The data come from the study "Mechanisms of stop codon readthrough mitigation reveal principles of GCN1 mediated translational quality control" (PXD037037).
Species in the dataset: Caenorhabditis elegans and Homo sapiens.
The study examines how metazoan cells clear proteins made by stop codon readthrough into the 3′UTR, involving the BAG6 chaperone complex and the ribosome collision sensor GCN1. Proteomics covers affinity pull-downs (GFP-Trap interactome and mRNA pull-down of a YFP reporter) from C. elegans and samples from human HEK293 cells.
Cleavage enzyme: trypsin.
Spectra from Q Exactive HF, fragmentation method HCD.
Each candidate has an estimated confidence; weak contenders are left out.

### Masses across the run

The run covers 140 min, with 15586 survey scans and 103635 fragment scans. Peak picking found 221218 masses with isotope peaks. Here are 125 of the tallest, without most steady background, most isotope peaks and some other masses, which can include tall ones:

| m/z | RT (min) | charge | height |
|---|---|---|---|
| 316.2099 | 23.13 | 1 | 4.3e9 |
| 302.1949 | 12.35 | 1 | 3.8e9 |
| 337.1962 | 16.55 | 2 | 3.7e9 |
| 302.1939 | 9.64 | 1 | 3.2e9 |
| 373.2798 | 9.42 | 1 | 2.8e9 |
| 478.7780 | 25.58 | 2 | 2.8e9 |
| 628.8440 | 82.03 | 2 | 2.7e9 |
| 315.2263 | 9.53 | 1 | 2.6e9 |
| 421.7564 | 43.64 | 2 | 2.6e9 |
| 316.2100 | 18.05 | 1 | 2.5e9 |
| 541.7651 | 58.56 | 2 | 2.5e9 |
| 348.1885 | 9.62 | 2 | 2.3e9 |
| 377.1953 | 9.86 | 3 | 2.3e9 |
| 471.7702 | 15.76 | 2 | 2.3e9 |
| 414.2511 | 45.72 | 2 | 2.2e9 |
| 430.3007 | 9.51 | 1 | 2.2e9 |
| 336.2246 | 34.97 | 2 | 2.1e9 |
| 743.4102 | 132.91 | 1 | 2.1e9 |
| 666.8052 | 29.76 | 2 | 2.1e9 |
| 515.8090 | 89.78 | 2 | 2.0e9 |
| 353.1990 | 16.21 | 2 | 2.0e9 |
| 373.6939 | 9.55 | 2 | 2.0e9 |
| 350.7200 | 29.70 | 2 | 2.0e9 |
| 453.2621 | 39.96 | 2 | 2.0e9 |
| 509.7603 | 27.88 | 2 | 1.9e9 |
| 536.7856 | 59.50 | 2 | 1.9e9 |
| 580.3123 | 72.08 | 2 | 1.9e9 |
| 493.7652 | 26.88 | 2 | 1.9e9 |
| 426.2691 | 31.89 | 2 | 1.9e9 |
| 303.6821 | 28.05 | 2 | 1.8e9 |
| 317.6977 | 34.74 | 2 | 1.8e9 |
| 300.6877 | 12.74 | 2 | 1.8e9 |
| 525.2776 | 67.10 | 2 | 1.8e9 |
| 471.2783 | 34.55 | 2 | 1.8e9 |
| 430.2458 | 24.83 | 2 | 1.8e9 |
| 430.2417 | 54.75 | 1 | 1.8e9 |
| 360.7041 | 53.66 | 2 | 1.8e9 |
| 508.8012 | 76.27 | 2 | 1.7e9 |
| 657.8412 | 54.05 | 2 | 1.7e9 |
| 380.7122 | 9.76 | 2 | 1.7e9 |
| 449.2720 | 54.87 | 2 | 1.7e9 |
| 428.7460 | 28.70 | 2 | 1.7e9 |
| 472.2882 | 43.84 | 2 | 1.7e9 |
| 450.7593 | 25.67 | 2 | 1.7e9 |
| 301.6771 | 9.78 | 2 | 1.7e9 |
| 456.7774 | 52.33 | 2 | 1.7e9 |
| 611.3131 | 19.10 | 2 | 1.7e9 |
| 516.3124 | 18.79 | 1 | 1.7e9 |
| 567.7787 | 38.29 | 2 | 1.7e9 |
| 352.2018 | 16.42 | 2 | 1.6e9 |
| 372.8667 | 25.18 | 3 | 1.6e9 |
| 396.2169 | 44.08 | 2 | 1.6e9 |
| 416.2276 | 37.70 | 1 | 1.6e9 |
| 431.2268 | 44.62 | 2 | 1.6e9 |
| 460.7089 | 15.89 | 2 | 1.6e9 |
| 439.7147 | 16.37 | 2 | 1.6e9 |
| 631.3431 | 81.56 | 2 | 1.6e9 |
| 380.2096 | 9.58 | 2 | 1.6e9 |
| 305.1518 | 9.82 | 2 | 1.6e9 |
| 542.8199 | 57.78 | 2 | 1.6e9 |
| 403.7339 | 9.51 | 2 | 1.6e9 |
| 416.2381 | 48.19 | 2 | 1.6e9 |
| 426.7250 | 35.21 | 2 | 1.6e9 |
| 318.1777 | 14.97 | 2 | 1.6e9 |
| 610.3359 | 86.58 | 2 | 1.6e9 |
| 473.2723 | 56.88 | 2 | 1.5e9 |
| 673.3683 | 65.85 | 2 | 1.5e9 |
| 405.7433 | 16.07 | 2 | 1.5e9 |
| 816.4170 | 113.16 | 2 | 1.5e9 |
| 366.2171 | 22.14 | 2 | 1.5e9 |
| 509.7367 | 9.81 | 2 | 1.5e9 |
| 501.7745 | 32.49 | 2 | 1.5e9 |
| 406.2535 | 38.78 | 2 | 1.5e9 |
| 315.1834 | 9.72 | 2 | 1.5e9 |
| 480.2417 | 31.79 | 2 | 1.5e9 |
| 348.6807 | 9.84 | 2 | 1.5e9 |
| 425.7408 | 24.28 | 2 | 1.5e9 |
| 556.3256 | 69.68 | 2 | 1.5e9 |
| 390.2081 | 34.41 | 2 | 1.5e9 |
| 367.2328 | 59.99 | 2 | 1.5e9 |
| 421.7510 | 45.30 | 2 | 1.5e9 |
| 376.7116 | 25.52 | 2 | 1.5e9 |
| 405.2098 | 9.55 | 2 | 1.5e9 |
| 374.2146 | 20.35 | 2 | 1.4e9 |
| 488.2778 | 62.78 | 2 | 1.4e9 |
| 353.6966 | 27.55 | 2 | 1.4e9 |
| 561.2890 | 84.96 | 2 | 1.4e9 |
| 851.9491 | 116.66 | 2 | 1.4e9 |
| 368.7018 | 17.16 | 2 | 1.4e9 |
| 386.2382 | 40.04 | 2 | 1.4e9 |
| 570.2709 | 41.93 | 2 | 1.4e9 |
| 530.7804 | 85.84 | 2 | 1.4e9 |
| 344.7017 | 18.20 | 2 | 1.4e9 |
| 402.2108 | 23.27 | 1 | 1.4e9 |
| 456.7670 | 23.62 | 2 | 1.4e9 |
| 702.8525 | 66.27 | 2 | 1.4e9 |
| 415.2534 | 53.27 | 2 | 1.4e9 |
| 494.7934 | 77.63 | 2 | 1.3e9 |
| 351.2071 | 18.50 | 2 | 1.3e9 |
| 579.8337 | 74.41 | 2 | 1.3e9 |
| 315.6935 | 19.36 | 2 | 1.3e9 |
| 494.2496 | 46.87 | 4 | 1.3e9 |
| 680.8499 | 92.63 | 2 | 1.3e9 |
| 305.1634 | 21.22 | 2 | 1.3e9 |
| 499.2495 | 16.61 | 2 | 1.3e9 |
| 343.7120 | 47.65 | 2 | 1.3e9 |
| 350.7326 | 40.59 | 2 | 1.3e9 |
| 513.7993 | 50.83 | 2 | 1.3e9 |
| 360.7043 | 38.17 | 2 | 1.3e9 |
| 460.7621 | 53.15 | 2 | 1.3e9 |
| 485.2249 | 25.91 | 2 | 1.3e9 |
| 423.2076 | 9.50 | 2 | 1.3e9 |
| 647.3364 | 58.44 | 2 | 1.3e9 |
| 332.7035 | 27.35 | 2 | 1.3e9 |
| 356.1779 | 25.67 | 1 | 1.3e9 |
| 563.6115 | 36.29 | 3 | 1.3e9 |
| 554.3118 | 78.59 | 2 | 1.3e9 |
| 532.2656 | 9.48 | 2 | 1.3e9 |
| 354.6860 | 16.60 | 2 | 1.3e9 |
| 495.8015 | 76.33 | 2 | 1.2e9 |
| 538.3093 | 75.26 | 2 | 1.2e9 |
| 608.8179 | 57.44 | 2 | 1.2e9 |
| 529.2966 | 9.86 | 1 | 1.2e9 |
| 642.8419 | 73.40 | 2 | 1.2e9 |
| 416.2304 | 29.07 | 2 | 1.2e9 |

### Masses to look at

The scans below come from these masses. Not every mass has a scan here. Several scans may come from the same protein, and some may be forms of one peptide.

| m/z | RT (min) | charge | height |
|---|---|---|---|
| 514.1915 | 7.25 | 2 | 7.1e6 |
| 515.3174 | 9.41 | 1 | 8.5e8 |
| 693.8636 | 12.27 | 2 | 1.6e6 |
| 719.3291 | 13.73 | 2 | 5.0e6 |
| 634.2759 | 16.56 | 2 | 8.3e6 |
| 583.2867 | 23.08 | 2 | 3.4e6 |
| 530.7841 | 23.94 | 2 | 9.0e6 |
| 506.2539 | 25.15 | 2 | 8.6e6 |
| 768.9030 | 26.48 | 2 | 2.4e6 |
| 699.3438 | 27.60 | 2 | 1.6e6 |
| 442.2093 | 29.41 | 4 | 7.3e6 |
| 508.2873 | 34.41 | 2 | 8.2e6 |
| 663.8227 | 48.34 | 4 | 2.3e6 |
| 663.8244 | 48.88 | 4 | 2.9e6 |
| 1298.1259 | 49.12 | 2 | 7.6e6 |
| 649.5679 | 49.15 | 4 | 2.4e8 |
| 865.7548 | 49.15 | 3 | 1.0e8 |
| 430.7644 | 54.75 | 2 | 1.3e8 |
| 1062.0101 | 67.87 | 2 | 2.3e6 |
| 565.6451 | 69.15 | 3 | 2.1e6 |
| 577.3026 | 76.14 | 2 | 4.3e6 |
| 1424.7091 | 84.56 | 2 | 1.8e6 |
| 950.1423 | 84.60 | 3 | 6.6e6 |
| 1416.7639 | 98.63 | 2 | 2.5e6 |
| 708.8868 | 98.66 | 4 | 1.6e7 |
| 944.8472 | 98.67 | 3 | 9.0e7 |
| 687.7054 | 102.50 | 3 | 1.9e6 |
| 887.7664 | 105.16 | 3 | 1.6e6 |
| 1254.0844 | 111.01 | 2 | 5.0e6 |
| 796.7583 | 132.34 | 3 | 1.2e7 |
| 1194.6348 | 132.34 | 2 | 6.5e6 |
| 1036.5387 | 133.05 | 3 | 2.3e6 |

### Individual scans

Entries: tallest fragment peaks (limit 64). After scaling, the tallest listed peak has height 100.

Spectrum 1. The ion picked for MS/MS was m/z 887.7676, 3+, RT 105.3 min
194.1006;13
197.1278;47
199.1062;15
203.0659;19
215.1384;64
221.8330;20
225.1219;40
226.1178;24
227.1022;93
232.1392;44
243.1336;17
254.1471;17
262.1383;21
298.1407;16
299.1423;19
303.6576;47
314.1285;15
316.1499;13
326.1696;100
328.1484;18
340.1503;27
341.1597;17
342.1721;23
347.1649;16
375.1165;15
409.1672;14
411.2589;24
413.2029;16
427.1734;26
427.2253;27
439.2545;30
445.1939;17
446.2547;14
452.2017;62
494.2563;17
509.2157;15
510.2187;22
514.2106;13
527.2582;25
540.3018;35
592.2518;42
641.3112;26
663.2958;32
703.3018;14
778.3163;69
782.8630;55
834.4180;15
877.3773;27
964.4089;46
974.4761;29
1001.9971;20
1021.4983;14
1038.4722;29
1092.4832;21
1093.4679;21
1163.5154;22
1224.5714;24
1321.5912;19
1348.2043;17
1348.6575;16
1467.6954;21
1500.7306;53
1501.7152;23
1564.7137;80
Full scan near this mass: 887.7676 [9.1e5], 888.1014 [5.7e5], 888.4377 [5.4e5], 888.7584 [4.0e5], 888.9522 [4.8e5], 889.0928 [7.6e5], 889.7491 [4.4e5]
Matched peaks:
- y2, 262.1383
- y4, 446.2547
- y8, 834.4180
- y10, 1038.4722
- y11, 1224.5714
- y13, 1467.6954
- y14, 1564.7137
- y14++, 782.8630
- y18++, 1001.9971
- b2, 243.1336
- b4, 445.1939
- y3-NH3, 316.1499
- y10-CH4SO, 974.4761
- y14-CH4SO, 1500.7306
- b2-H2O, 225.1219
- b3-H2O, 340.1503
- b6-H2O, 641.3112
- a2, 215.1384
- internal-PEV, 326.1696
- internal-TPE, 328.1484
- internal-PGW, 341.1597
- internal-PEVL, 439.2545
- internal-PGWK[Carboxymethyl], 527.2582
Ranking:
1) ELDSITPEVLPGWK[Carboxymethyl]GM[Oxidation]SVSDLADK: tentative

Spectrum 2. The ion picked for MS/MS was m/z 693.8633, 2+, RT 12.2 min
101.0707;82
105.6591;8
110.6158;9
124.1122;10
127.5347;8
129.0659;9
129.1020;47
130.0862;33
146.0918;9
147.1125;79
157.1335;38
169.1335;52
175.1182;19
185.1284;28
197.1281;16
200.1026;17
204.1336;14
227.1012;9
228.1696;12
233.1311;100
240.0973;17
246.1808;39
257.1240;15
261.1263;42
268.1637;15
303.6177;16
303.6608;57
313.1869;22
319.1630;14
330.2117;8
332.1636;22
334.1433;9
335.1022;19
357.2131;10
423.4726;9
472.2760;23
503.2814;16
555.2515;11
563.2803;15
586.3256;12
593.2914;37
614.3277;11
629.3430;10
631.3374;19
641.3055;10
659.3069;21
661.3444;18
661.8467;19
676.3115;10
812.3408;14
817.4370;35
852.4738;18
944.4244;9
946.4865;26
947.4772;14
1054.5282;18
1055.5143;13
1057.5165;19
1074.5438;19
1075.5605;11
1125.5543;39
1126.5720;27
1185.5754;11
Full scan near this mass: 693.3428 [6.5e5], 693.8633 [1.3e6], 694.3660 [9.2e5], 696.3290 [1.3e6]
Matched peaks:
- y1, 147.1125
- y2, 246.1808
- y4, 503.2814
- y5, 631.3374
- y6, 817.4370
- y7, 946.4865
- y8, 1074.5438
- b2, 185.1284
- b3, 313.1869
- y1-H2O, 129.1020
- y1-NH3, 130.0862
- y2-H2O, 228.1696
- y3-NH3, 357.2131
- y8-NH3, 1057.5165
- y9-NH3, 1185.5754
- y9-NH3++, 593.2914
- a2, 157.1335
- Imm-Q, 101.0707
Ranking:
1) LAQQEK[Carboxymethyl]QEQVK: fair

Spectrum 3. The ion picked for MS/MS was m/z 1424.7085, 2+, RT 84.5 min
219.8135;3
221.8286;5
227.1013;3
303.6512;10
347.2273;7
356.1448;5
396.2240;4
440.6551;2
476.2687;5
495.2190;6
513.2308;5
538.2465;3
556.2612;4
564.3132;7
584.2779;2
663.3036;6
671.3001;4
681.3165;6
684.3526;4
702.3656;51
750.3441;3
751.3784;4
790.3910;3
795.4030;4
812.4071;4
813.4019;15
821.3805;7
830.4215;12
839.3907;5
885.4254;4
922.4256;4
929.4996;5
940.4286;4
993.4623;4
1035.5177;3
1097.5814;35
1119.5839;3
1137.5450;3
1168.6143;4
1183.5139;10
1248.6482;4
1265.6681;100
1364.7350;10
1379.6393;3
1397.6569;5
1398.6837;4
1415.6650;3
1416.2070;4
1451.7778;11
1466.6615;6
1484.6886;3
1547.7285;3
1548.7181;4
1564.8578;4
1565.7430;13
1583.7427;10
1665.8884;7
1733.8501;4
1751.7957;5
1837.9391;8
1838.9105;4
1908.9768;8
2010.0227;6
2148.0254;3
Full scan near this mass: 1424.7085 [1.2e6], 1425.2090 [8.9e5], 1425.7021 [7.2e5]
Matched peaks:
- y3, 347.2273
- y4, 476.2687
- y6, 702.3656
- y7, 830.4215
- y8, 929.4996
- y10, 1097.5814
- y11, 1168.6143
- y12, 1265.6681
- y13, 1364.7350
- y14, 1451.7778
- y15, 1564.8578
- y16, 1665.8884
- y18, 1837.9391
- y19, 1908.9768
- y20, 2010.0227
- b5, 513.2308
- b7, 681.3165
- b9, 839.3907
- b10, 940.4286
- b13, 1183.5139
- b15, 1397.6569
- b16, 1484.6886
- b17, 1583.7427
- y6-H2O, 684.3526
- y7-H2O, 812.4071
- y7-NH3, 813.4019
- y12-NH3, 1248.6482
- b5-H2O, 495.2190
- b7-H2O, 663.3036
- b8-H2O, 750.3441
- b9-H2O, 821.3805
- b10-H2O, 922.4256
- b11-H2O, 993.4623
- b15-H2O, 1379.6393
- b16-H2O, 1466.6615
- b17-H2O, 1565.7430
- b19-H2O, 1733.8501
- prec-NH3++, 1416.2070
- internal-PE, 227.1013
- internal-PEE, 356.1448
- internal-PAVQ, 396.2240
- internal-PEESL, 556.2612
- internal-PAPAVQ, 564.3132
Ranking:
1) [Gln->pyro-Glu]-QKGDTPASATAGDTLSVPAPAVQPEESLK: firm

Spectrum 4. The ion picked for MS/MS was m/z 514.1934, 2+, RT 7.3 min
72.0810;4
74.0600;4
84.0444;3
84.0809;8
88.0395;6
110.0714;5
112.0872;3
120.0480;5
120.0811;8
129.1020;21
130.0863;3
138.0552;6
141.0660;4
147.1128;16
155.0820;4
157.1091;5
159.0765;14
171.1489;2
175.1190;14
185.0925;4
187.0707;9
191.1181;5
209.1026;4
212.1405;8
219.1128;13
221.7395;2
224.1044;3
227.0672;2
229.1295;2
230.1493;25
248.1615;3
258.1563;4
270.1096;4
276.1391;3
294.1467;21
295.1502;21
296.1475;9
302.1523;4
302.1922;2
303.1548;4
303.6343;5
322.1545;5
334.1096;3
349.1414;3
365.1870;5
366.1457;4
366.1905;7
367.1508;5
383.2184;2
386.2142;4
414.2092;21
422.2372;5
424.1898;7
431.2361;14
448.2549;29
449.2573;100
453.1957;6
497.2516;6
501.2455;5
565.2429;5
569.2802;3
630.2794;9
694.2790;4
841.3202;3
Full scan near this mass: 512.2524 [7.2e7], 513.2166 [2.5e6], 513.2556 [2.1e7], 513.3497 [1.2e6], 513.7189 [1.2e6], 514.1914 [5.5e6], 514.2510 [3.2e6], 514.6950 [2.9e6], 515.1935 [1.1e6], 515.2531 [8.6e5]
Matched peaks:
- y1, 175.1190
- y2, 322.1545
- y4, 565.2429
- y5, 694.2790
- y6, 841.3202
- b2, 187.0707
- b3, 334.1096
- y1-H2O, 157.1091
- y2-CH4SO, 258.1563
- y4-CH4SO, 501.2455
- b3-CH4SO, 270.1096
- a1, 88.0395
- a2, 159.0765
- Imm-E-H2O, 84.0444
- Imm-R-NH3, 112.0872
Ranking:
1) DAM[Oxidation]ENEM[Oxidation]R: good

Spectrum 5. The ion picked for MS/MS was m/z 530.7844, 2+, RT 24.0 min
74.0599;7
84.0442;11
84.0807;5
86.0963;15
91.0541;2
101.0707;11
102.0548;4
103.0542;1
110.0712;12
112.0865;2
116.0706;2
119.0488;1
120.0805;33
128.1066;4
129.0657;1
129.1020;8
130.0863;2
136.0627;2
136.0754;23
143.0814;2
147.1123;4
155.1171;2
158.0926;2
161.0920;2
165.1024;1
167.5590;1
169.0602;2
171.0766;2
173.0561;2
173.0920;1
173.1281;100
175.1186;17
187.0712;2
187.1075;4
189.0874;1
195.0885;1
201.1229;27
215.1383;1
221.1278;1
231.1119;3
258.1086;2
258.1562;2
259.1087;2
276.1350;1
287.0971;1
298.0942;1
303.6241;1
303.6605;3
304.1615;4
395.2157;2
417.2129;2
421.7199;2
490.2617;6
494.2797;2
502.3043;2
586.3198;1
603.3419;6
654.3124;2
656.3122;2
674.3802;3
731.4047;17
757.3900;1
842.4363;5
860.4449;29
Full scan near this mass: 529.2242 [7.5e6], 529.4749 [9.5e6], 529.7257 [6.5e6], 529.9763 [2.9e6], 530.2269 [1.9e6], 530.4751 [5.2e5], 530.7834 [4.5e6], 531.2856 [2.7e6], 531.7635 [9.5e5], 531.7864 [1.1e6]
Matched peaks:
- y1, 175.1186
- y2, 304.1615
- y3, 490.2617
- y4, 603.3419
- y5, 674.3802
- y6, 731.4047
- y7, 860.4449
- b2, 201.1229
- y1-NH3, 158.0926
- y4-NH3, 586.3198
- y7-H2O, 842.4363
- y7-H2O++, 421.7199
- a1, 74.0599
- a2, 173.1281
- internal-GA-CO, 101.0707
- internal-GA, 129.0657
- internal-EG-H2O, 169.0602
- internal-EG, 187.0712
- internal-EGA, 258.1086
- Imm-E-H2O, 84.0442
- Imm-L/I, 86.0963
- Imm-E, 102.0548
- Imm-R-NH3, 112.0865
Ranking:
1) TVEGALK[Carboxymethyl]ER: fair

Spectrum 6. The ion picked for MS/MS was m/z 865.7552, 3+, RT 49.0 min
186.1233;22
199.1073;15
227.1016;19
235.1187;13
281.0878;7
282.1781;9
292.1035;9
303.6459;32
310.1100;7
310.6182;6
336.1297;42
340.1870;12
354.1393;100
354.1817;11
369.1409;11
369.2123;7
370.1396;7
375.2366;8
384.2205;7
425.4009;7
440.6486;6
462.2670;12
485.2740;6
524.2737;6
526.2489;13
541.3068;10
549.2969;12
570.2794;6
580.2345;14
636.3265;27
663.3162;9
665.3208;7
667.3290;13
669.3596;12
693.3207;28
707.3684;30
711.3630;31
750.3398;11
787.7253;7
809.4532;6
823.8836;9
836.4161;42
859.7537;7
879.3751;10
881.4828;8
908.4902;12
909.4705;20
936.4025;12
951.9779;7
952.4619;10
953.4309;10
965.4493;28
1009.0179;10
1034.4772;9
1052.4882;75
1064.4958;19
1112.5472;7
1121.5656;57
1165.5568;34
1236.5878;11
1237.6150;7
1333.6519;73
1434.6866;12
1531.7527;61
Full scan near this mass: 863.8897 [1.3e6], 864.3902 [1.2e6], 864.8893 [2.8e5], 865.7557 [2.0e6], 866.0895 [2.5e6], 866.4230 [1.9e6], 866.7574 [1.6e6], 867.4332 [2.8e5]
Matched peaks:
- y3, 375.2366
- y4, 462.2670
- y5, 549.2969
- y6, 636.3265
- y7, 707.3684
- y7++, 354.1817
- y8, 836.4161
- y9, 965.4493
- y10, 1052.4882
- y11, 1165.5568
- y12, 1236.5878
- y13, 1333.6519
- y13++, 667.3290
- y14, 1434.6866
- y15, 1531.7527
- y19++, 951.9779
- y22++, 1121.5656
- b3, 354.1393
- b5, 580.2345
- b6, 693.3207
- b7, 750.3398
- b8, 879.3751
- b9, 936.4025
- b10, 1064.4958
- y10-H2O, 1034.4772
- y22-H2O++, 1112.5472
- b3-H2O, 336.1297
- a6, 665.3208
- prec-H2O+++, 859.7537
- internal-GK, 186.1233
- internal-PT, 199.1073
- internal-PE, 227.1016
- internal-HP, 235.1187
- internal-PAL, 282.1781
- internal-PEI, 340.1870
- internal-PALS, 369.2123
- internal-GKPT, 384.2205
- internal-PEIGE, 526.2489
Ranking:
1) TDHPEIGEGKPTPALSEEASSSSIR: firm

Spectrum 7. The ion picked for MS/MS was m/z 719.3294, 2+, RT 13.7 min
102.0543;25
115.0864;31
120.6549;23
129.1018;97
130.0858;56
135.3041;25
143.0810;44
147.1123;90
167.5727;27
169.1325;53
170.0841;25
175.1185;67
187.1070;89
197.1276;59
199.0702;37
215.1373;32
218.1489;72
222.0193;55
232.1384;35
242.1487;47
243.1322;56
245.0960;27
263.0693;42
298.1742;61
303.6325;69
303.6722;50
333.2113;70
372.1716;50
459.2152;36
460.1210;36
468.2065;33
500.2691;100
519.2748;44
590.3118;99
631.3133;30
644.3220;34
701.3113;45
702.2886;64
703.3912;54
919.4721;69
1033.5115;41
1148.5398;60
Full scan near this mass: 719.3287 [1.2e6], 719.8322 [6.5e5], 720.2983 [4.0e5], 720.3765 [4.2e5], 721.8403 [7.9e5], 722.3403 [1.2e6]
Matched peaks:
- y1, 147.1123
- y2, 333.2113
- y4, 519.2748
- y5, 590.3118
- y6, 703.3912
- y8, 919.4721
- y9, 1033.5115
- y10, 1148.5398
- b2, 143.0810
- y1-H2O, 129.1018
- y1-NH3, 130.0858
- a2, 115.0864
- internal-IAG, 242.1487
- Imm-E, 102.0543
Ranking:
1) AAM[Oxidation]DNSEIAGEK[Carboxymethyl]K: fair

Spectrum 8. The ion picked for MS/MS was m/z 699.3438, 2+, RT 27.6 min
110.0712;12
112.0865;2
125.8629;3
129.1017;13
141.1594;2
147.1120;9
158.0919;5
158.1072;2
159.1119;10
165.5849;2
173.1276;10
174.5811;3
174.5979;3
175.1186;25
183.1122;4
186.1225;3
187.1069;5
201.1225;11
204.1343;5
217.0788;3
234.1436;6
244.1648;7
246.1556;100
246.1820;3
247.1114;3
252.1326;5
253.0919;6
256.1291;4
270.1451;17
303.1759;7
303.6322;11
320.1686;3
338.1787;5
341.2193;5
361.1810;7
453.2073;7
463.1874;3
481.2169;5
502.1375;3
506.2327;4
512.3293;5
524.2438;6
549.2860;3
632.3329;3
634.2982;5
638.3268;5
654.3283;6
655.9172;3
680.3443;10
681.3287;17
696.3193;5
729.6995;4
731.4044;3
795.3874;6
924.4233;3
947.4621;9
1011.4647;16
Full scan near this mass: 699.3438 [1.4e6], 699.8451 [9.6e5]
Matched peaks:
- y1, 147.1120
- y2, 234.1436
- y4, 549.2860
- y5, 696.3193
- y6, 795.3874
- y7, 924.4233
- y8, 1011.4647
- y8++, 506.2327
- b2, 201.1225
- y1-H2O, 129.1017
- y8-CH4SO, 947.4621
- b2-H2O, 183.1122
- b3-H2O, 270.1451
- a2, 173.1276
Ranking:
1) ISSVSEVM[Oxidation]K[Carboxymethyl]ESK: fair

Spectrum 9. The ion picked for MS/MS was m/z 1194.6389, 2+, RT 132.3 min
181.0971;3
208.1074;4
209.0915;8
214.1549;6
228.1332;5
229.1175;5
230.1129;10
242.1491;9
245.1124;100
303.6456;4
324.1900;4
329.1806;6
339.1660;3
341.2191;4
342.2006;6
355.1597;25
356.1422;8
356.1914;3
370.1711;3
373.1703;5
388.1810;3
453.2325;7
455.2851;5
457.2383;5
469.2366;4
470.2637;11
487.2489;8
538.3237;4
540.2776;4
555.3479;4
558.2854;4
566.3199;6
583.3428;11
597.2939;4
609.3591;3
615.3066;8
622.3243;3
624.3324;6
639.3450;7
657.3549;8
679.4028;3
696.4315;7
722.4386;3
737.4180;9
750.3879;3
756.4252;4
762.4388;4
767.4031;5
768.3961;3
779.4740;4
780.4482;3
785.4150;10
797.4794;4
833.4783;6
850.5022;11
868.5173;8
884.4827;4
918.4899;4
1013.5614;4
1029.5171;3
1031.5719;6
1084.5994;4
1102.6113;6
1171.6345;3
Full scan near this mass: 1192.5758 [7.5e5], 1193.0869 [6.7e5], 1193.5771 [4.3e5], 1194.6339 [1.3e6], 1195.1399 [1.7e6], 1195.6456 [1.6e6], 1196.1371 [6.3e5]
Matched peaks:
- y2, 245.1124
- y3, 373.1703
- y10, 1029.5171
- b2, 242.1491
- b3, 341.2191
- b4, 470.2637
- b5, 583.3428
- b6, 696.4315
- b7, 797.4794
- b8, 868.5173
- b9, 1031.5719
- b10, 1102.6113
- y3-H2O, 355.1597
- y3-NH3, 356.1422
- b3-NH3, 324.1900
- b4-NH3, 453.2325
- b5-NH3, 566.3199
- b6-NH3, 679.4028
- b7-NH3, 780.4482
- b8-H2O, 850.5022
- b9-H2O, 1013.5614
- b10-H2O, 1084.5994
- b11-H2O, 1171.6345
- a2, 214.1549
- a5, 555.3479
- internal-QV, 228.1332
- internal-VE, 229.1175
- internal-TQ, 230.1129
- internal-TQV, 329.1806
- internal-IVE, 342.2006
- internal-QVQ, 356.1914
- internal-GTTQ, 388.1810
- internal-IVEI, 455.2851
- internal-TQVQ, 457.2383
Ranking:
1) QIVEILTAYASAVGIGTTQVQPE: firm

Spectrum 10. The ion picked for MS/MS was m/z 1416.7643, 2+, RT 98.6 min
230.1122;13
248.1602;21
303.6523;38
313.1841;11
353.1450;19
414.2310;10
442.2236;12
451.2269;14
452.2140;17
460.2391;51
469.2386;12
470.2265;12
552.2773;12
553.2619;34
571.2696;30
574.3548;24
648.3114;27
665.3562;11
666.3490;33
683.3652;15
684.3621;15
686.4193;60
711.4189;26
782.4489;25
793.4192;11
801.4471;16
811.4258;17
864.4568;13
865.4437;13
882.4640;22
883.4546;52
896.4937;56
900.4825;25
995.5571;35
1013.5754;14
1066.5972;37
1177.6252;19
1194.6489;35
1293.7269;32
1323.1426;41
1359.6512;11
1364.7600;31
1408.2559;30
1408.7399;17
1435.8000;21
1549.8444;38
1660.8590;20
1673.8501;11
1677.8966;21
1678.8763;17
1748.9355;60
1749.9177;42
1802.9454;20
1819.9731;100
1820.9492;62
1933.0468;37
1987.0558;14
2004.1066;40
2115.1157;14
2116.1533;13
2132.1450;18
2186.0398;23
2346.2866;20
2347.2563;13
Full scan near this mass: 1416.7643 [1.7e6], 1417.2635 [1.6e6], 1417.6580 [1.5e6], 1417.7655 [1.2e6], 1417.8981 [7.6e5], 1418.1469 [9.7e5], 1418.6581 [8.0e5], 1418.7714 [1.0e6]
Matched peaks:
- y5, 574.3548
- y6, 711.4189
- y7, 782.4489
- y8, 896.4937
- y9, 995.5571
- y10, 1066.5972
- y11, 1194.6489
- y12, 1293.7269
- y13, 1364.7600
- y14, 1435.8000
- y15, 1549.8444
- y16, 1677.8966
- y17, 1748.9355
- y18, 1819.9731
- y19, 1933.0468
- y20, 2004.1066
- y21, 2132.1450
- y23, 2346.2866
- b2, 230.1122
- b9, 900.4825
- y11-NH3, 1177.6252
- y16-NH3, 1660.8590
- y18-NH3, 1802.9454
- y20-NH3, 1987.0558
- y21-NH3, 2115.1157
- b5-H2O, 469.2386
- b5-NH3, 470.2265
- b6-NH3, 571.2696
- b7-H2O, 683.3652
- b7-NH3, 684.3621
- b8-H2O, 811.4258
- b9-H2O, 882.4640
- b9-NH3, 883.4546
- b18-NH3, 1749.9177
- b19-NH3, 1820.9492
- prec-NH3++, 1408.2559
- internal-LQA, 313.1841
- internal-TLQA, 414.2310
Ranking:
1) QTASVTLQAIAAQNAAVQAVNAHSNILK: firm

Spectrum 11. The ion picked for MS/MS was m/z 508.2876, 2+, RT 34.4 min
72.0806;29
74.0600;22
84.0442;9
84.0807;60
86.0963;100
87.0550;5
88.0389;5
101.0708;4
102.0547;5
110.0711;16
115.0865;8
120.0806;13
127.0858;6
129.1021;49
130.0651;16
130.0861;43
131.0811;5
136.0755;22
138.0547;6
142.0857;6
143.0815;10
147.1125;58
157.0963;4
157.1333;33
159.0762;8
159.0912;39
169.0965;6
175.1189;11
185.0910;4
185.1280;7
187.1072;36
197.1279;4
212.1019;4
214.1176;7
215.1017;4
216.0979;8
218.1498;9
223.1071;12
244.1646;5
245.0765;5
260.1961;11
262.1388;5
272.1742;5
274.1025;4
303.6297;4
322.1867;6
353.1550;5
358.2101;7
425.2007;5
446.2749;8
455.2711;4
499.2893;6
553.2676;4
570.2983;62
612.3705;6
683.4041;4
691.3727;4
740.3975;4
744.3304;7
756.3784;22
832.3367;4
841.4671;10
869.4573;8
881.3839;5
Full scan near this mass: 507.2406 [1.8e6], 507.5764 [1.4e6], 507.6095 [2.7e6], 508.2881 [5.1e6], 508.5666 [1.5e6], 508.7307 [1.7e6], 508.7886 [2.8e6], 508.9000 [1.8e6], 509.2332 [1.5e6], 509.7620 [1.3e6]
Matched peaks:
- y1, 147.1125
- y2, 260.1961
- y3, 446.2749
- b4, 455.2711
- b5, 570.2983
- b6, 756.3784
- b7, 869.4573
- y1-H2O, 129.1021
- y1-NH3, 130.0861
- b5-NH3, 553.2676
- a7, 841.4671
- Imm-V, 72.0806
- Imm-Q-NH3, 84.0442
- Imm-K-NH3, 84.0807
- Imm-L/I, 86.0963
- Imm-D, 88.0389
- Imm-Q, 101.0708
- Imm-W, 159.0912
Ranking:
1) RVAQDWLK: good

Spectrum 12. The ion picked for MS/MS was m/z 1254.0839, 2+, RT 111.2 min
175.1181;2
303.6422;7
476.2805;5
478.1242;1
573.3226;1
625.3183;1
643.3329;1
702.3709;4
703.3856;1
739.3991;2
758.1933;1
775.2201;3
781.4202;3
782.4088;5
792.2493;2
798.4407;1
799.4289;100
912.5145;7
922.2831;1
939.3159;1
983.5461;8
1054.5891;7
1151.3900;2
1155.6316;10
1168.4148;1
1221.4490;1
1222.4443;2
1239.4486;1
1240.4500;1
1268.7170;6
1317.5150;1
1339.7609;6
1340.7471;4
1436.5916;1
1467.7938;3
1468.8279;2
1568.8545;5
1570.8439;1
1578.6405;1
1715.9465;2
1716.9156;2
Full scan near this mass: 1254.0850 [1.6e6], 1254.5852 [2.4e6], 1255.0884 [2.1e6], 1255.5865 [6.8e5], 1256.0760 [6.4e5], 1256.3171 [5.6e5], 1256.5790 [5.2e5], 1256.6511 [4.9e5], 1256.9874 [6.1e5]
Matched peaks:
- y1, 175.1181
- y4, 476.2805
- y6, 702.3709
- y7, 799.4289
- y8, 912.5145
- y9, 983.5461
- y10, 1054.5891
- y11, 1155.6316
- y12, 1268.7170
- y13, 1339.7609
- y14, 1467.7938
- y15, 1568.8545
- y16, 1715.9465
- b7, 792.2493
- b8, 939.3159
- b10, 1168.4148
- b11, 1239.4486
- y7-H2O, 781.4202
- y7-NH3, 782.4088
- b7-NH3, 775.2201
- b8-NH3, 922.2831
- b10-NH3, 1151.3900
- b11-H2O, 1221.4490
- b11-NH3, 1222.4443
- b15-NH3, 1578.6405
- internal-N[Deamidated]C[Carbamidomethyl]SD, 478.1242
- internal-PPESLT, 625.3183
- b11 iso1, 1240.4500
Ranking:
1) AN[Deamidated]C[Carbamidomethyl]SDNEFTQALTAAIPPESLTR: fair
2) ANC[Carbamidomethyl]SDN[Deamidated]EFTQALTAAIPPESLTR: speculative

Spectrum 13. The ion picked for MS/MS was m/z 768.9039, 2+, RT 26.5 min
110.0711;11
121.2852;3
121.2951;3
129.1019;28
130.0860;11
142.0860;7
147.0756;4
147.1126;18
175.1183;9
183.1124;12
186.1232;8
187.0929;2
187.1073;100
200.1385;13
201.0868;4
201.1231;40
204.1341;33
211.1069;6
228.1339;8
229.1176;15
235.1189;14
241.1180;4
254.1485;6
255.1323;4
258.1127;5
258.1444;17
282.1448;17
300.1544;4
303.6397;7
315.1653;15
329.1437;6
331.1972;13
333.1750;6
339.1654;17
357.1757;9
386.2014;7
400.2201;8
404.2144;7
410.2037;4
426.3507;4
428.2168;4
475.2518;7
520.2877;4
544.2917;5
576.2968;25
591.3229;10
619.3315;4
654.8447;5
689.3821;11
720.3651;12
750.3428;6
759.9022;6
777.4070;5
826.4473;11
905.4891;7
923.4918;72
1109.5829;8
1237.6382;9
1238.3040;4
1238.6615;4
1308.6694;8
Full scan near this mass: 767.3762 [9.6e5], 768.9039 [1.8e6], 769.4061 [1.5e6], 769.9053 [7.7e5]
Matched peaks:
- y1, 147.1126
- y2, 204.1341
- y3, 333.1750
- y4, 404.2144
- y5, 475.2518
- y6, 576.2968
- y7, 689.3821
- y8, 826.4473
- y9, 923.4918
- y10, 1109.5829
- y12, 1237.6382
- y12++, 619.3315
- y13, 1308.6694
- y13++, 654.8447
- b2, 229.1176
- b3, 300.1544
- b4, 357.1757
- b5, 428.2168
- y1-H2O, 129.1019
- y1-NH3, 130.0860
- y2-H2O, 186.1232
- y2-NH3, 187.1073
- y3-H2O, 315.1653
- y4-H2O, 386.2014
- y9-H2O, 905.4891
- b2-H2O, 211.1069
- b3-H2O, 282.1448
- b4-H2O, 339.1654
- b5-H2O, 410.2037
- a2, 201.1231
- a5, 400.2201
- prec-H2O++, 759.9022
- internal-AE, 201.0868
- internal-VAG, 228.1339
- internal-PH, 235.1189
- internal-AK[Carboxymethyl], 258.1444
- internal-AAEG, 329.1437
- internal-PHITA, 520.2877
- internal-PHITAA, 591.3229
- Imm-H, 110.0711
Ranking:
1) EVAGAK[Carboxymethyl]PHITAAEGK: fair

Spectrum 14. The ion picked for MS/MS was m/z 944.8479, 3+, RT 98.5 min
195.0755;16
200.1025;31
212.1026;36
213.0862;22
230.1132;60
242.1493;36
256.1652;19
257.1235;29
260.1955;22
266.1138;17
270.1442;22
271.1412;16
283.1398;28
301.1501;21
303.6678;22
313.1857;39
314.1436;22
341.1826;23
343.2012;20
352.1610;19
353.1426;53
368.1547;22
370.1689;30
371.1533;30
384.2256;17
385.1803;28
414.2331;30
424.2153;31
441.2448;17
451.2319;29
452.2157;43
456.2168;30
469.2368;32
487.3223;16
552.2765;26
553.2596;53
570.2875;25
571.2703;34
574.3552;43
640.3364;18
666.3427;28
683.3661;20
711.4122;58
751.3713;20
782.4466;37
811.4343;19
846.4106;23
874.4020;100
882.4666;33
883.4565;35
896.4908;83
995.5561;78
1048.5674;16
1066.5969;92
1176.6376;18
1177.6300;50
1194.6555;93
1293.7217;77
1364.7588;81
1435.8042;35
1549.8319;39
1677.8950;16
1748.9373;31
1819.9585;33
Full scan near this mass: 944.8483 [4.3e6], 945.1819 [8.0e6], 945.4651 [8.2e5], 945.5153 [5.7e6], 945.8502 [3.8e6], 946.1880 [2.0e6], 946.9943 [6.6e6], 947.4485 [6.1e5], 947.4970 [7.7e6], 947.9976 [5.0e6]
Same neutral mass as scan 10, in a different charge state and at about the same time. Recurring here: that scan's y11, y12, y13, y14, y15, y16, y17 and y18.
Matched peaks:
- y2, 260.1955
- y4, 487.3223
- y5, 574.3552
- y6, 711.4122
- y7, 782.4466
- y8, 896.4908
- y9, 995.5561
- y10, 1066.5969
- y11, 1194.6555
- y12, 1293.7217
- y13, 1364.7588
- y14, 1435.8042
- y15, 1549.8319
- y16, 1677.8950
- y17, 1748.9373
- y18, 1819.9585
- b2, 230.1132
- b3, 301.1501
- y11-H2O, 1176.6376
- y11-NH3, 1177.6300
- b2-H2O, 212.1026
- b2-NH3, 213.0862
- b3-H2O, 283.1398
- b4-H2O, 370.1689
- b4-NH3, 371.1533
- b5-H2O, 469.2368
- b6-H2O, 570.2875
- b6-NH3, 571.2703
- b7-H2O, 683.3661
- b8-H2O, 811.4343
- b9-H2O, 882.4666
- b9-NH3, 883.4565
- internal-QA, 200.1025
- internal-LQ, 242.1493
- internal-AIA, 256.1652
- internal-NAA, 257.1235
- internal-AAQ, 271.1412
- internal-LQA, 313.1857
- internal-AQN, 314.1436
- internal-QAIA, 384.2256
- internal-AAQN, 385.1803
- internal-TLQA, 414.2331
Ranking:
1) QTASVTLQAIAAQNAAVQAVNAHSNILK: firm

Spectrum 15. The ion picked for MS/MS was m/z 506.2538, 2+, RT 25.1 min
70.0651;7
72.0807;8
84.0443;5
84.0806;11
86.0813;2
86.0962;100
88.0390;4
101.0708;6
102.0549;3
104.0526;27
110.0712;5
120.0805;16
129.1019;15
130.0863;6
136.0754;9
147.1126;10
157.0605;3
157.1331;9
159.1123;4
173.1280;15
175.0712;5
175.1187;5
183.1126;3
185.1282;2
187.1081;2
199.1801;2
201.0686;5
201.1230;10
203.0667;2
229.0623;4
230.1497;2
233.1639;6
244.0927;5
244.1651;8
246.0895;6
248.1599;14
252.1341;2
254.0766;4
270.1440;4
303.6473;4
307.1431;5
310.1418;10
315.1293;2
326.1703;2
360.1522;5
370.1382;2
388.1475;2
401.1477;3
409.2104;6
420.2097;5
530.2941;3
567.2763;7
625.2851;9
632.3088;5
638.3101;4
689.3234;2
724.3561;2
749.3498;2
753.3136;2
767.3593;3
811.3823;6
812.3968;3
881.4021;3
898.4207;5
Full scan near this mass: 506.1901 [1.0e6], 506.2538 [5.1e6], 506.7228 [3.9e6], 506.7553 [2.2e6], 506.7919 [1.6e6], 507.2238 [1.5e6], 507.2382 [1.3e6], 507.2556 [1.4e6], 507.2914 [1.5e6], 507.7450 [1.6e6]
Matched peaks:
- y1, 147.1126
- y2, 310.1418
- y3, 409.2104
- y5, 625.2851
- y6, 724.3561
- y7, 811.3823
- y8, 898.4207
- b2, 201.1230
- y1-H2O, 129.1019
- y1-NH3, 130.0863
- b2-H2O, 183.1126
- b3-H2O, 270.1440
- a2, 173.1280
- internal-SS-H2O, 157.0605
- internal-SV-CO, 159.1123
- internal-SS, 175.0712
- internal-SV, 187.1081
- Imm-V, 72.0807
- Imm-E-H2O, 84.0443
- Imm-K-NH3, 84.0806
- Imm-L/I, 86.0962
- Imm-E, 102.0549
- Imm-M, 104.0526
Ranking:
1) ISSVSEVM[Dioxidation]K: good

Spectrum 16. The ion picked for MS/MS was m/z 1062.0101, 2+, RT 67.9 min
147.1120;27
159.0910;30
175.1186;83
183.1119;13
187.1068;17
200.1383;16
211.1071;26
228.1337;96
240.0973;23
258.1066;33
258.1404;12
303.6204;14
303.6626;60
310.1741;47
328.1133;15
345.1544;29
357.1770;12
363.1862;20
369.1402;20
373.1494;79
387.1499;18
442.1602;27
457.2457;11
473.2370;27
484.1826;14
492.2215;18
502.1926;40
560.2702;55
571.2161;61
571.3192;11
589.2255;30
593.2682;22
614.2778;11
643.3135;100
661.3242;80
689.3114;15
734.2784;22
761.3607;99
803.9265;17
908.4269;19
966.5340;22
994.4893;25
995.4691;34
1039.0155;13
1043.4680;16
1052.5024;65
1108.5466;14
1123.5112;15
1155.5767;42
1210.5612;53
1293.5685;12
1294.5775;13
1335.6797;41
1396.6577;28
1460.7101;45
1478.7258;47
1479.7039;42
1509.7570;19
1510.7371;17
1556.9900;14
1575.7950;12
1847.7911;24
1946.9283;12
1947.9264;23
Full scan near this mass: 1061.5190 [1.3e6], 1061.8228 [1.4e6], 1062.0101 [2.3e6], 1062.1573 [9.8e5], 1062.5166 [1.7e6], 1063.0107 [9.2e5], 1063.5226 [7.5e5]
Matched peaks:
- y1, 147.1120
- y3, 363.1862
- y8, 994.4893
- y9, 1123.5112
- y10, 1210.5612
- y11, 1396.6577
- y12, 1509.7570
- b2, 228.1337
- b3, 357.1770
- b5, 614.2778
- y2-H2O, 258.1404
- b2-NH3, 211.1071
- a2, 200.1383
Ranking:
1) VQEQELK[Carboxymethyl]SEFEQNLSEK: fair

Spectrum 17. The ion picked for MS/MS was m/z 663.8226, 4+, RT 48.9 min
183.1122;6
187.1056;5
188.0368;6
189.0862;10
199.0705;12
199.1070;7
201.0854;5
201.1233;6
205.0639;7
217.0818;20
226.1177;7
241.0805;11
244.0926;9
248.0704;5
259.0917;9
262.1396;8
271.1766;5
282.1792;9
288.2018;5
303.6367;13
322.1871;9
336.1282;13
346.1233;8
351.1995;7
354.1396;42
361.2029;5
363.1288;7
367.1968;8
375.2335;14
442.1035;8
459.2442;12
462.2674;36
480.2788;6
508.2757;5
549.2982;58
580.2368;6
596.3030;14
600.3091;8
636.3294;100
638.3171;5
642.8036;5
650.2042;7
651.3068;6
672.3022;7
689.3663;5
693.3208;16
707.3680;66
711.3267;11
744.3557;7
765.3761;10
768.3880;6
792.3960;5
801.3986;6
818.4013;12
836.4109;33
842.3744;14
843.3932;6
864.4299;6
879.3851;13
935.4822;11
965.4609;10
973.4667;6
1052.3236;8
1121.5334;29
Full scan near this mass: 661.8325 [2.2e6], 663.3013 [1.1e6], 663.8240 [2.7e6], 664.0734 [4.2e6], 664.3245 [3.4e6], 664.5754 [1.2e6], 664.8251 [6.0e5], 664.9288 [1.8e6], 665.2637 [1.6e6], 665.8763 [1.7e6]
Against scan 6, the neutral mass is about 57.02 Da heavier. The peaks in common include that scan's b8, y3, y4, y5, y6, y7, y8 and y9. Moved by the same mass: that scan's b10 to 1121.5334.
Matched peaks:
- y2, 288.2018
- y3, 375.2335
- y4, 462.2674
- y5, 549.2982
- y6, 636.3294
- y7, 707.3680
- y8, 836.4109
- y9, 965.4609
- b2, 217.0818
- b3, 354.1396
- b5, 580.2368
- b6, 693.3208
- b8, 879.3851
- b10, 1121.5334
- b14++, 744.3557
- b18++, 973.4667
- y2-NH3, 271.1766
- y7-H2O, 689.3663
- y8-H2O, 818.4013
- b2-H2O, 199.0705
- b3-H2O, 336.1282
- b12-H2O++, 651.3068
- b15-NH3++, 792.3960
- a2, 189.0862
- internal-LS-H2O, 183.1122
- internal-PT, 199.1070
- internal-EA, 201.0854
- internal-LS, 201.1233
- internal-EE-H2O, 241.0805
- internal-GEG, 244.0926
- internal-EE, 259.0917
- internal-PAL, 282.1792
- internal-SEE, 346.1233
- internal-PTPA, 367.1968
- internal-PTPAL, 480.2788
Ranking:
1) TDHPEIGEGK[Carbamidomethyl]PTPALSEEASSSSIR: fair

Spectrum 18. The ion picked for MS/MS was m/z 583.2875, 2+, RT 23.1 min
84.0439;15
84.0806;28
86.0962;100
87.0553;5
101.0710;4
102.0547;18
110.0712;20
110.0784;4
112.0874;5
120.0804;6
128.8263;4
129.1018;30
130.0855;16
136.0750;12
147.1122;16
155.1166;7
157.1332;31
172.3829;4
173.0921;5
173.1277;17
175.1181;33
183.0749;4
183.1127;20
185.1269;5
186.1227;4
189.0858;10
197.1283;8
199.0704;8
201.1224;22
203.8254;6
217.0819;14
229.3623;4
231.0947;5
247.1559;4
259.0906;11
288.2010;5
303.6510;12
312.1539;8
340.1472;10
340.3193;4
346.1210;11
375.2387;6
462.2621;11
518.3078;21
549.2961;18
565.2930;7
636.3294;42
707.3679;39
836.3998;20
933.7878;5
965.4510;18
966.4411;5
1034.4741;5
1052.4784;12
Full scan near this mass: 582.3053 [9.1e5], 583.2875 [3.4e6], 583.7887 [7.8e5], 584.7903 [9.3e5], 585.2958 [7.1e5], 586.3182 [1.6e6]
Against scan 6, the neutral mass is about 1429.68 Da lighter. Shared peaks include that scan's y3, y4, y5, y6, y7, y8, y9 and y10.
Matched peaks:
- y1, 175.1181
- y2, 288.2010
- y3, 375.2387
- y4, 462.2621
- y5, 549.2961
- y6, 636.3294
- y7, 707.3679
- y8, 836.3998
- y9, 965.4510
- y10, 1052.4784
- b2, 201.1224
- y10-H2O, 1034.4741
- b2-H2O, 183.1127
- b3-H2O, 312.1539
- a2, 173.1277
- internal-SE-CO, 189.0858
- internal-SE-H2O, 199.0704
- internal-SE, 217.0819
- internal-EE-CO, 231.0947
- internal-EE, 259.0906
- internal-SEE, 346.1210
- Imm-E-H2O, 84.0439
- Imm-L/I, 86.0962
- Imm-E, 102.0547
- Imm-R-NH3, 112.0874
Ranking:
1) LSEEASSSSIR: firm

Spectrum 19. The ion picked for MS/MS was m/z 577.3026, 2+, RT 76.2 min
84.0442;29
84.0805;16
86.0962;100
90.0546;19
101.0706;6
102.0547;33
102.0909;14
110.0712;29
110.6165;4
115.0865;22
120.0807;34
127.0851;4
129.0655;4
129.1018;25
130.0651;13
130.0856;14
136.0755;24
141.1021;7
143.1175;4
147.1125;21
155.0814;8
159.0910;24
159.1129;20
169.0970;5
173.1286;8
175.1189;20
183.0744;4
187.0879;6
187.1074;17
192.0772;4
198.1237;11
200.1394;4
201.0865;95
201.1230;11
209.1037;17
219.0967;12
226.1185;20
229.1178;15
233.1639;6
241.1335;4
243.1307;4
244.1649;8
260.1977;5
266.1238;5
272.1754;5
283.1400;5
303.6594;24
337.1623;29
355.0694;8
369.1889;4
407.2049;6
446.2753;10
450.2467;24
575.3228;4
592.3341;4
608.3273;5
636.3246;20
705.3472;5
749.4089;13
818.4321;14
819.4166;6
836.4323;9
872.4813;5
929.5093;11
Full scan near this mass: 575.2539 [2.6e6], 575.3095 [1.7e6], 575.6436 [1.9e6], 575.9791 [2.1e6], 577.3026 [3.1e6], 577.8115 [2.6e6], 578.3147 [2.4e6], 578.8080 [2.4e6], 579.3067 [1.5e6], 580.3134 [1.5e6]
Matched peaks:
- y1, 90.0546
- y2, 219.0967
- b2, 209.1037
- b3, 337.1623
- b4, 450.2467
- b5, 636.3246
- b6, 749.4089
- b7, 836.4323
- y2-H2O, 201.0865
- b7-H2O, 818.4321
- b7-NH3, 819.4166
- a5, 608.3273
- internal-SV-CO, 159.1129
- internal-SV-H2O, 169.0970
- internal-LS-CO, 173.1286
- internal-SV, 187.1074
- internal-LS, 201.1230
- internal-VE, 229.1178
- internal-HQ, 266.1238
- Imm-E-H2O, 84.0442
- Imm-L/I, 86.0962
- Imm-Q, 101.0706
- Imm-E, 102.0547
- Imm-H, 110.0712
- Imm-W, 159.0910
Ranking:
1) AHQLWLSVEA: firm

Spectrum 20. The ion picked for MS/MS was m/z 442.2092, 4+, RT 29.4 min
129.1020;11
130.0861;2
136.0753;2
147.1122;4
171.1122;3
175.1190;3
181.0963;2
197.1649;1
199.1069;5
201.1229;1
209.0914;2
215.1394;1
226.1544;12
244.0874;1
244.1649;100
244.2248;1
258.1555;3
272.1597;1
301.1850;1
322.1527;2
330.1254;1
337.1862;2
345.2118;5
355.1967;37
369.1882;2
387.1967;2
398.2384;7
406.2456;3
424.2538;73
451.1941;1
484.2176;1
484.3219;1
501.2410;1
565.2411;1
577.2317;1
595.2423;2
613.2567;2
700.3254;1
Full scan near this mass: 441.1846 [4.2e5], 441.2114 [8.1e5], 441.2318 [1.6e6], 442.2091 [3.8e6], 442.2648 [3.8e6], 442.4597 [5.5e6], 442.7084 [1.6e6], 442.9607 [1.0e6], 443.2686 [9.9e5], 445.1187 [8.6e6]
Compared with scan 4, this peptide measures about 738.44 Da heavier. Shared peaks include scan 4's y1, y2 and y4.
Matched peaks:
- y1, 175.1190
- y2, 322.1527
- y3, 451.1941
- y4, 565.2411
- y2-CH4SO, 258.1555
- y3-CH4SO, 387.1967
- y4-CH4SO, 501.2410
Ranking:
1) KIEEVRDAMENEM[Oxidation]R: fair

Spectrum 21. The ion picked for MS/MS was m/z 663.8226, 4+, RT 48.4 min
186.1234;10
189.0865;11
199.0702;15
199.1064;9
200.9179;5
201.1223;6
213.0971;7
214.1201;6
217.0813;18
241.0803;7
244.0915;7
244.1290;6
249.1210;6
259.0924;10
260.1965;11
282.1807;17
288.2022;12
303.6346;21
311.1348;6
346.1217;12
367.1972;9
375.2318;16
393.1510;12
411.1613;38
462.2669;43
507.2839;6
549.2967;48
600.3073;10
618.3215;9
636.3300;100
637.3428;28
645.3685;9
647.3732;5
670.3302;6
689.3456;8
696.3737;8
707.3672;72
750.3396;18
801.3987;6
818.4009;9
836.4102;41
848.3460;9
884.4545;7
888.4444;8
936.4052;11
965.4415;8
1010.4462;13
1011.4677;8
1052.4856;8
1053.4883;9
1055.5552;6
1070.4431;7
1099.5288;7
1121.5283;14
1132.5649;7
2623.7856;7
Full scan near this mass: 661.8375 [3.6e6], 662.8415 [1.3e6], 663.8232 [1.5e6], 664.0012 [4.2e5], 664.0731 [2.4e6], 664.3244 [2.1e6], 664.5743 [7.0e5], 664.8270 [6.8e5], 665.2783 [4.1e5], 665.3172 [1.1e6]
Relative to scan 6, this peptide measures about 57.02 Da heavier. Shared peaks include that scan's y3, y4, y5, y6, y7, y8 and y10. Shifted by that mass: scan 6's b3 to 411.1613, b6 to 750.3396, b8 to 936.4052, b10 to 1121.5283.
Matched peaks:
- y2, 288.2022
- y3, 375.2318
- y4, 462.2669
- y5, 549.2967
- y6, 636.3300
- y7, 707.3672
- y8, 836.4102
- y10, 1052.4856
- b2, 217.0813
- b3, 411.1613
- b6, 750.3396
- b8, 936.4052
- b10, 1121.5283
- y6-H2O, 618.3215
- y8-H2O, 818.4009
- b2-H2O, 199.0702
- b3-H2O, 393.1510
- a2, 189.0865
- internal-GK, 186.1234
- internal-PT, 199.1064
- internal-LS, 201.1223
- internal-EE-H2O, 241.0803
- internal-GEG, 244.0915
- internal-EE, 259.0924
- internal-PAL, 282.1807
- internal-SEE, 346.1217
- internal-PTPA, 367.1972
- y10 iso1, 1053.4883
Ranking:
1) TDH[Carbamidomethyl]PEIGEGKPTPALSEEASSSSIR: fair

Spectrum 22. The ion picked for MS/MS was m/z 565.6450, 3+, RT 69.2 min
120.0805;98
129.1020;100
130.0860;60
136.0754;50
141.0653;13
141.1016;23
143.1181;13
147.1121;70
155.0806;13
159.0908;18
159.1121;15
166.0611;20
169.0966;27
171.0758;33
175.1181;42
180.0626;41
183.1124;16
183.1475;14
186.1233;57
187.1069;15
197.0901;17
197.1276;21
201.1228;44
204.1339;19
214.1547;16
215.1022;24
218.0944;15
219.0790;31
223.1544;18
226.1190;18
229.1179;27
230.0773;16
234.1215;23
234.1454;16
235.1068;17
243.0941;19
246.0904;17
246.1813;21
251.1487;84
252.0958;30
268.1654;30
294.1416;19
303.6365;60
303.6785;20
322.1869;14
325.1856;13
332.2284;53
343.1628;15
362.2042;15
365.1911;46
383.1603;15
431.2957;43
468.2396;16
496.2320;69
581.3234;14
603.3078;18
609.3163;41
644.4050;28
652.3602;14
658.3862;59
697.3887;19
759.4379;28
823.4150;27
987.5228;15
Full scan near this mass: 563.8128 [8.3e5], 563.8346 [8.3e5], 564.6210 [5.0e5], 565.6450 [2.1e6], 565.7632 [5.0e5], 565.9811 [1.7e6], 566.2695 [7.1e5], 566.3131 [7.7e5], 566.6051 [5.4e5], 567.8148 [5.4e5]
Matched peaks:
- y1, 147.1121
- y2, 332.2284
- y3, 431.2957
- y5, 644.4050
- y6, 759.4379
- b2, 251.1487
- b3, 365.1911
- b4, 496.2320
- b5, 609.3163
- b7, 823.4150
- y1-H2O, 129.1020
- y1-NH3, 130.0860
- a2, 223.1544
- a4, 468.2396
- a5, 581.3234
- internal-LDN, 343.1628
Ranking:
1) LHNMIVDLDNVVK[Carbamidomethyl]K: fair

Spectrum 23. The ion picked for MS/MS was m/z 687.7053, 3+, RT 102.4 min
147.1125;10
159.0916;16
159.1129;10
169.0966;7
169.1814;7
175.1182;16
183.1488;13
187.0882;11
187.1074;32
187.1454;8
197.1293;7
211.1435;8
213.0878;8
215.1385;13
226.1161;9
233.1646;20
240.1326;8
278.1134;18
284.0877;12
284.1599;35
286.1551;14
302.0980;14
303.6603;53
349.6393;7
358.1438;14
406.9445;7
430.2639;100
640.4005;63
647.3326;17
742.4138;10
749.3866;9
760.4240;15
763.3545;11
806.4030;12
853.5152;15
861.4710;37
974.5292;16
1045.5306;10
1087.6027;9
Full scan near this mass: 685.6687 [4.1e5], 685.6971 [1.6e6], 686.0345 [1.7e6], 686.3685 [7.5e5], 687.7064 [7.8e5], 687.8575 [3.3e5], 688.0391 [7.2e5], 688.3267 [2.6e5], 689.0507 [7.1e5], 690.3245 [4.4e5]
Matched peaks:
- y1, 147.1125
- y3, 430.2639
- y5, 640.4005
- y7, 853.5152
- y9, 1087.6027
- y17++, 974.5292
- b6, 749.3866
- b7, 806.4030
- b10, 1045.5306
- b7-CH4SO, 742.4138
- a2, 233.1646
- internal-GPA, 226.1161
- internal-PAA, 240.1326
Ranking:
1) LFEM[Oxidation]VLGPAAYNVPLPK[Carboxymethyl]K: fair

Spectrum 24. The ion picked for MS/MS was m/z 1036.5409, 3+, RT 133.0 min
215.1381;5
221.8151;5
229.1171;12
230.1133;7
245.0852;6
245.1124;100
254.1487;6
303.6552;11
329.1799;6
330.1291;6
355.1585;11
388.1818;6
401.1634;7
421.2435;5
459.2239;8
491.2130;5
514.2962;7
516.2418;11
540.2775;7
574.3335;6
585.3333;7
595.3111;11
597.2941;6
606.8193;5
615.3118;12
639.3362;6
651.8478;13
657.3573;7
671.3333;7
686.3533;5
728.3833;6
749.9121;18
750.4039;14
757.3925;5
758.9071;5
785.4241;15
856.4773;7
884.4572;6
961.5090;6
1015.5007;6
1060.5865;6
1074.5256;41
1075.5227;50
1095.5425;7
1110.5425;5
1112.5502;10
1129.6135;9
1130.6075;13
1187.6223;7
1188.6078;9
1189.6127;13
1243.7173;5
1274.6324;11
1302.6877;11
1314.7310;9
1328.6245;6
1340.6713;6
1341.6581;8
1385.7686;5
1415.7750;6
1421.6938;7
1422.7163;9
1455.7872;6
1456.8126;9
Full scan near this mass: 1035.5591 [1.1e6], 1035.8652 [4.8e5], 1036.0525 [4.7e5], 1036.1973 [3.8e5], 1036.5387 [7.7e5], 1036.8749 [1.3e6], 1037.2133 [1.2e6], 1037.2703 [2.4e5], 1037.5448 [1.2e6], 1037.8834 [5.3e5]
Relative to scan 9, the neutral mass is about 719.34 Da heavier. Shared peaks include that scan's y2. Shifted by that mass: that scan's b4 to 1189.6127 (b10 here), b5 to 1302.6877 (b11 here), b6 to 1415.7750 (b12 here).
Matched peaks:
- y2, 245.1124
- b4, 491.2130
- b8, 961.5090
- b9, 1060.5865
- b10, 1189.6127
- b10++, 595.3111
- b11, 1302.6877
- b11++, 651.8478
- b12, 1415.7750
- b13++, 758.9071
- y3-H2O, 355.1585
- y14-NH3, 1340.6713
- b13-H2O++, 749.9121
- b13-NH3++, 750.4039
- b14-H2O++, 785.4241
- internal-ASA, 230.1133
- internal-TQV, 329.1799
- internal-GTTQ, 388.1818
Ranking:
1) M[Oxidation]TLETKQIVEILTAYASAVGIGTTQVQPE: good

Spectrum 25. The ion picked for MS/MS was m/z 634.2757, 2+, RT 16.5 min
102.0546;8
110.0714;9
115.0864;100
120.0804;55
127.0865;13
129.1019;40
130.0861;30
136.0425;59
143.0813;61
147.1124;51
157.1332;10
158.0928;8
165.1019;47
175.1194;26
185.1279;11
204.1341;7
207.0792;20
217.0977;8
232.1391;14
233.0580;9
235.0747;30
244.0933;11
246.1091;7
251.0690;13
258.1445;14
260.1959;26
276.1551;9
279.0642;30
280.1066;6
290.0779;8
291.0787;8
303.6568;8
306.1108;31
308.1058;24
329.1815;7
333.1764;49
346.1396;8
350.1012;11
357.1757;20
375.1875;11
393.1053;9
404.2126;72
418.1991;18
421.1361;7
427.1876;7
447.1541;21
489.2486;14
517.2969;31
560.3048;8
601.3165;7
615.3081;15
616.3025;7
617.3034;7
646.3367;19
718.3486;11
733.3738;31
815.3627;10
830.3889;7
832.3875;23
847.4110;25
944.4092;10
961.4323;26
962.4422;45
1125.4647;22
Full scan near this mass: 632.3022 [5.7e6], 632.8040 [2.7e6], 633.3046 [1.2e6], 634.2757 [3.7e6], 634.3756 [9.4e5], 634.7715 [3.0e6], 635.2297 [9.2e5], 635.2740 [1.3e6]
Matched peaks:
- y1, 147.1124
- y2, 276.1551
- y3, 333.1764
- y4, 404.2126
- y5, 517.2969
- y6, 646.3367
- y7, 733.3738
- y8, 847.4110
- y9, 962.4422
- y10, 1125.4647
- b2, 143.0813
- b3, 306.1108
- b4, 421.1361
- y1-H2O, 129.1019
- y1-NH3, 130.0861
- y2-H2O, 258.1445
- y8-NH3, 830.3889
- a2, 115.0864
- internal-IA-CO, 157.1332
- internal-IA, 185.1279
- internal-AM[Dioxidation]-CO, 207.0792
- internal-AM[Dioxidation], 235.0747
- internal-M[Dioxidation]D-CO, 251.0690
- internal-M[Dioxidation]D, 279.0642
- internal-AM[Dioxidation]D, 350.1012
- internal-M[Dioxidation]DN, 393.1053
- Imm-E, 102.0546
Ranking:
1) AAM[Dioxidation]DNSEIAGEK: good

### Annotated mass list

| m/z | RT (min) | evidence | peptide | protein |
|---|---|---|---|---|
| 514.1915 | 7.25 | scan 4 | DAM[Oxidation]ENEM[Oxidation]R | IMMT |
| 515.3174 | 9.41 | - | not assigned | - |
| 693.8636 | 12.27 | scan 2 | LAQQEK[Carboxymethyl]QEQVK (uncertain) | IMMT, if the peptide is right |
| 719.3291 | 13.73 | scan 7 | AAM[Oxidation]DNSEIAGEK[Carboxymethyl]K (uncertain) | IMMT, if the peptide is right |
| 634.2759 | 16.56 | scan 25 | AAM[Dioxidation]DNSEIAGEK | IMMT |
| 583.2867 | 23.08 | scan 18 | LSEEASSSSIR | IMMT |
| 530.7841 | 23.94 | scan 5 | TVEGALK[Carboxymethyl]ER (uncertain) | IMMT, if the peptide is right |
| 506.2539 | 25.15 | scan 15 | ISSVSEVM[Dioxidation]K | IMMT |
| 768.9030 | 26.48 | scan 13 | EVAGAK[Carboxymethyl]PHITAAEGK (uncertain) | IMMT, if the peptide is right |
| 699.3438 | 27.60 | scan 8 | ISSVSEVM[Oxidation]K[Carboxymethyl]ESK (uncertain) | IMMT, if the peptide is right |
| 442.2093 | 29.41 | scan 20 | KIEEVRDAMENEM[Oxidation]R (uncertain) | IMMT, if the peptide is right |
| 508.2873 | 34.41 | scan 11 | RVAQDWLK | IMMT |
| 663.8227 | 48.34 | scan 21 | TDH[Carbamidomethyl]PEIGEGKPTPALSEEASSSSIR (uncertain) | IMMT, if the peptide is right |
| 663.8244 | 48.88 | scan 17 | TDHPEIGEGK[Carbamidomethyl]PTPALSEEASSSSIR (uncertain) | IMMT, if the peptide is right |
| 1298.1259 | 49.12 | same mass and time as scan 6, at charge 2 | TDHPEIGEGKPTPALSEEASSSSIR | IMMT |
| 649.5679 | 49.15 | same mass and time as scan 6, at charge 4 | TDHPEIGEGKPTPALSEEASSSSIR | IMMT |
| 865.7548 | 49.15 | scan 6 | TDHPEIGEGKPTPALSEEASSSSIR | IMMT |
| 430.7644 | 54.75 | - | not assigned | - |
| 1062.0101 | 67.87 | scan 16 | VQEQELK[Carboxymethyl]SEFEQNLSEK (uncertain) | IMMT, if the peptide is right |
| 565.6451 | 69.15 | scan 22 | LHNMIVDLDNVVK[Carbamidomethyl]K (uncertain) | IMMT, if the peptide is right |
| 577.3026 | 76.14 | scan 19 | AHQLWLSVEA | IMMT |
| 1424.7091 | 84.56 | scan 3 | [Gln->pyro-Glu]-QKGDTPASATAGDTLSVPAPAVQPEESLK | a variant or close relative of IMMT |
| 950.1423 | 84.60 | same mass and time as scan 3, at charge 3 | [Gln->pyro-Glu]-QKGDTPASATAGDTLSVPAPAVQPEESLK | a variant or close relative of IMMT |
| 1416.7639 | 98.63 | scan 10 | QTASVTLQAIAAQNAAVQAVNAHSNILK | IMMT |
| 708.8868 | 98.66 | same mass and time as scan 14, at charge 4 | QTASVTLQAIAAQNAAVQAVNAHSNILK | IMMT |
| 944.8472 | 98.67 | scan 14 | QTASVTLQAIAAQNAAVQAVNAHSNILK | IMMT |
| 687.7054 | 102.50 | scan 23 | LFEM[Oxidation]VLGPAAYNVPLPK[Carboxymethyl]K (uncertain) | IMMT, if the peptide is right |
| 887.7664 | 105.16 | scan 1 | ELDSITPEVLPGWK[Carboxymethyl]GM[Oxidation]SVSDLADK (only a guess) | IMMT, if the peptide is right |
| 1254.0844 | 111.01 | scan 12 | AN[Deamidated]C[Carbamidomethyl]SDNEFTQALTAAIPPESLTR (site uncertain) | IMMT |
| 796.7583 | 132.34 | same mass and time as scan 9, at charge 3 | QIVEILTAYASAVGIGTTQVQPE | IMMT |
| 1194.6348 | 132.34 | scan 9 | QIVEILTAYASAVGIGTTQVQPE | IMMT |
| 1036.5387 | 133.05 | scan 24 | M[Oxidation]TLETKQIVEILTAYASAVGIGTTQVQPE | IMMT |

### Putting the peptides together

- Scans 3, 4, 6, 9, 10, 11, 12, 14, 15, 18, 19, 24 and 25: 12 peptides of MICOS complex subunit MIC60 (IMMT, Q16891, Homo sapiens) or of its close relatives. Scans 1, 2, 5, 7, 8, 13, 16, 17, 20, 21, 22 and 23 may belong here too.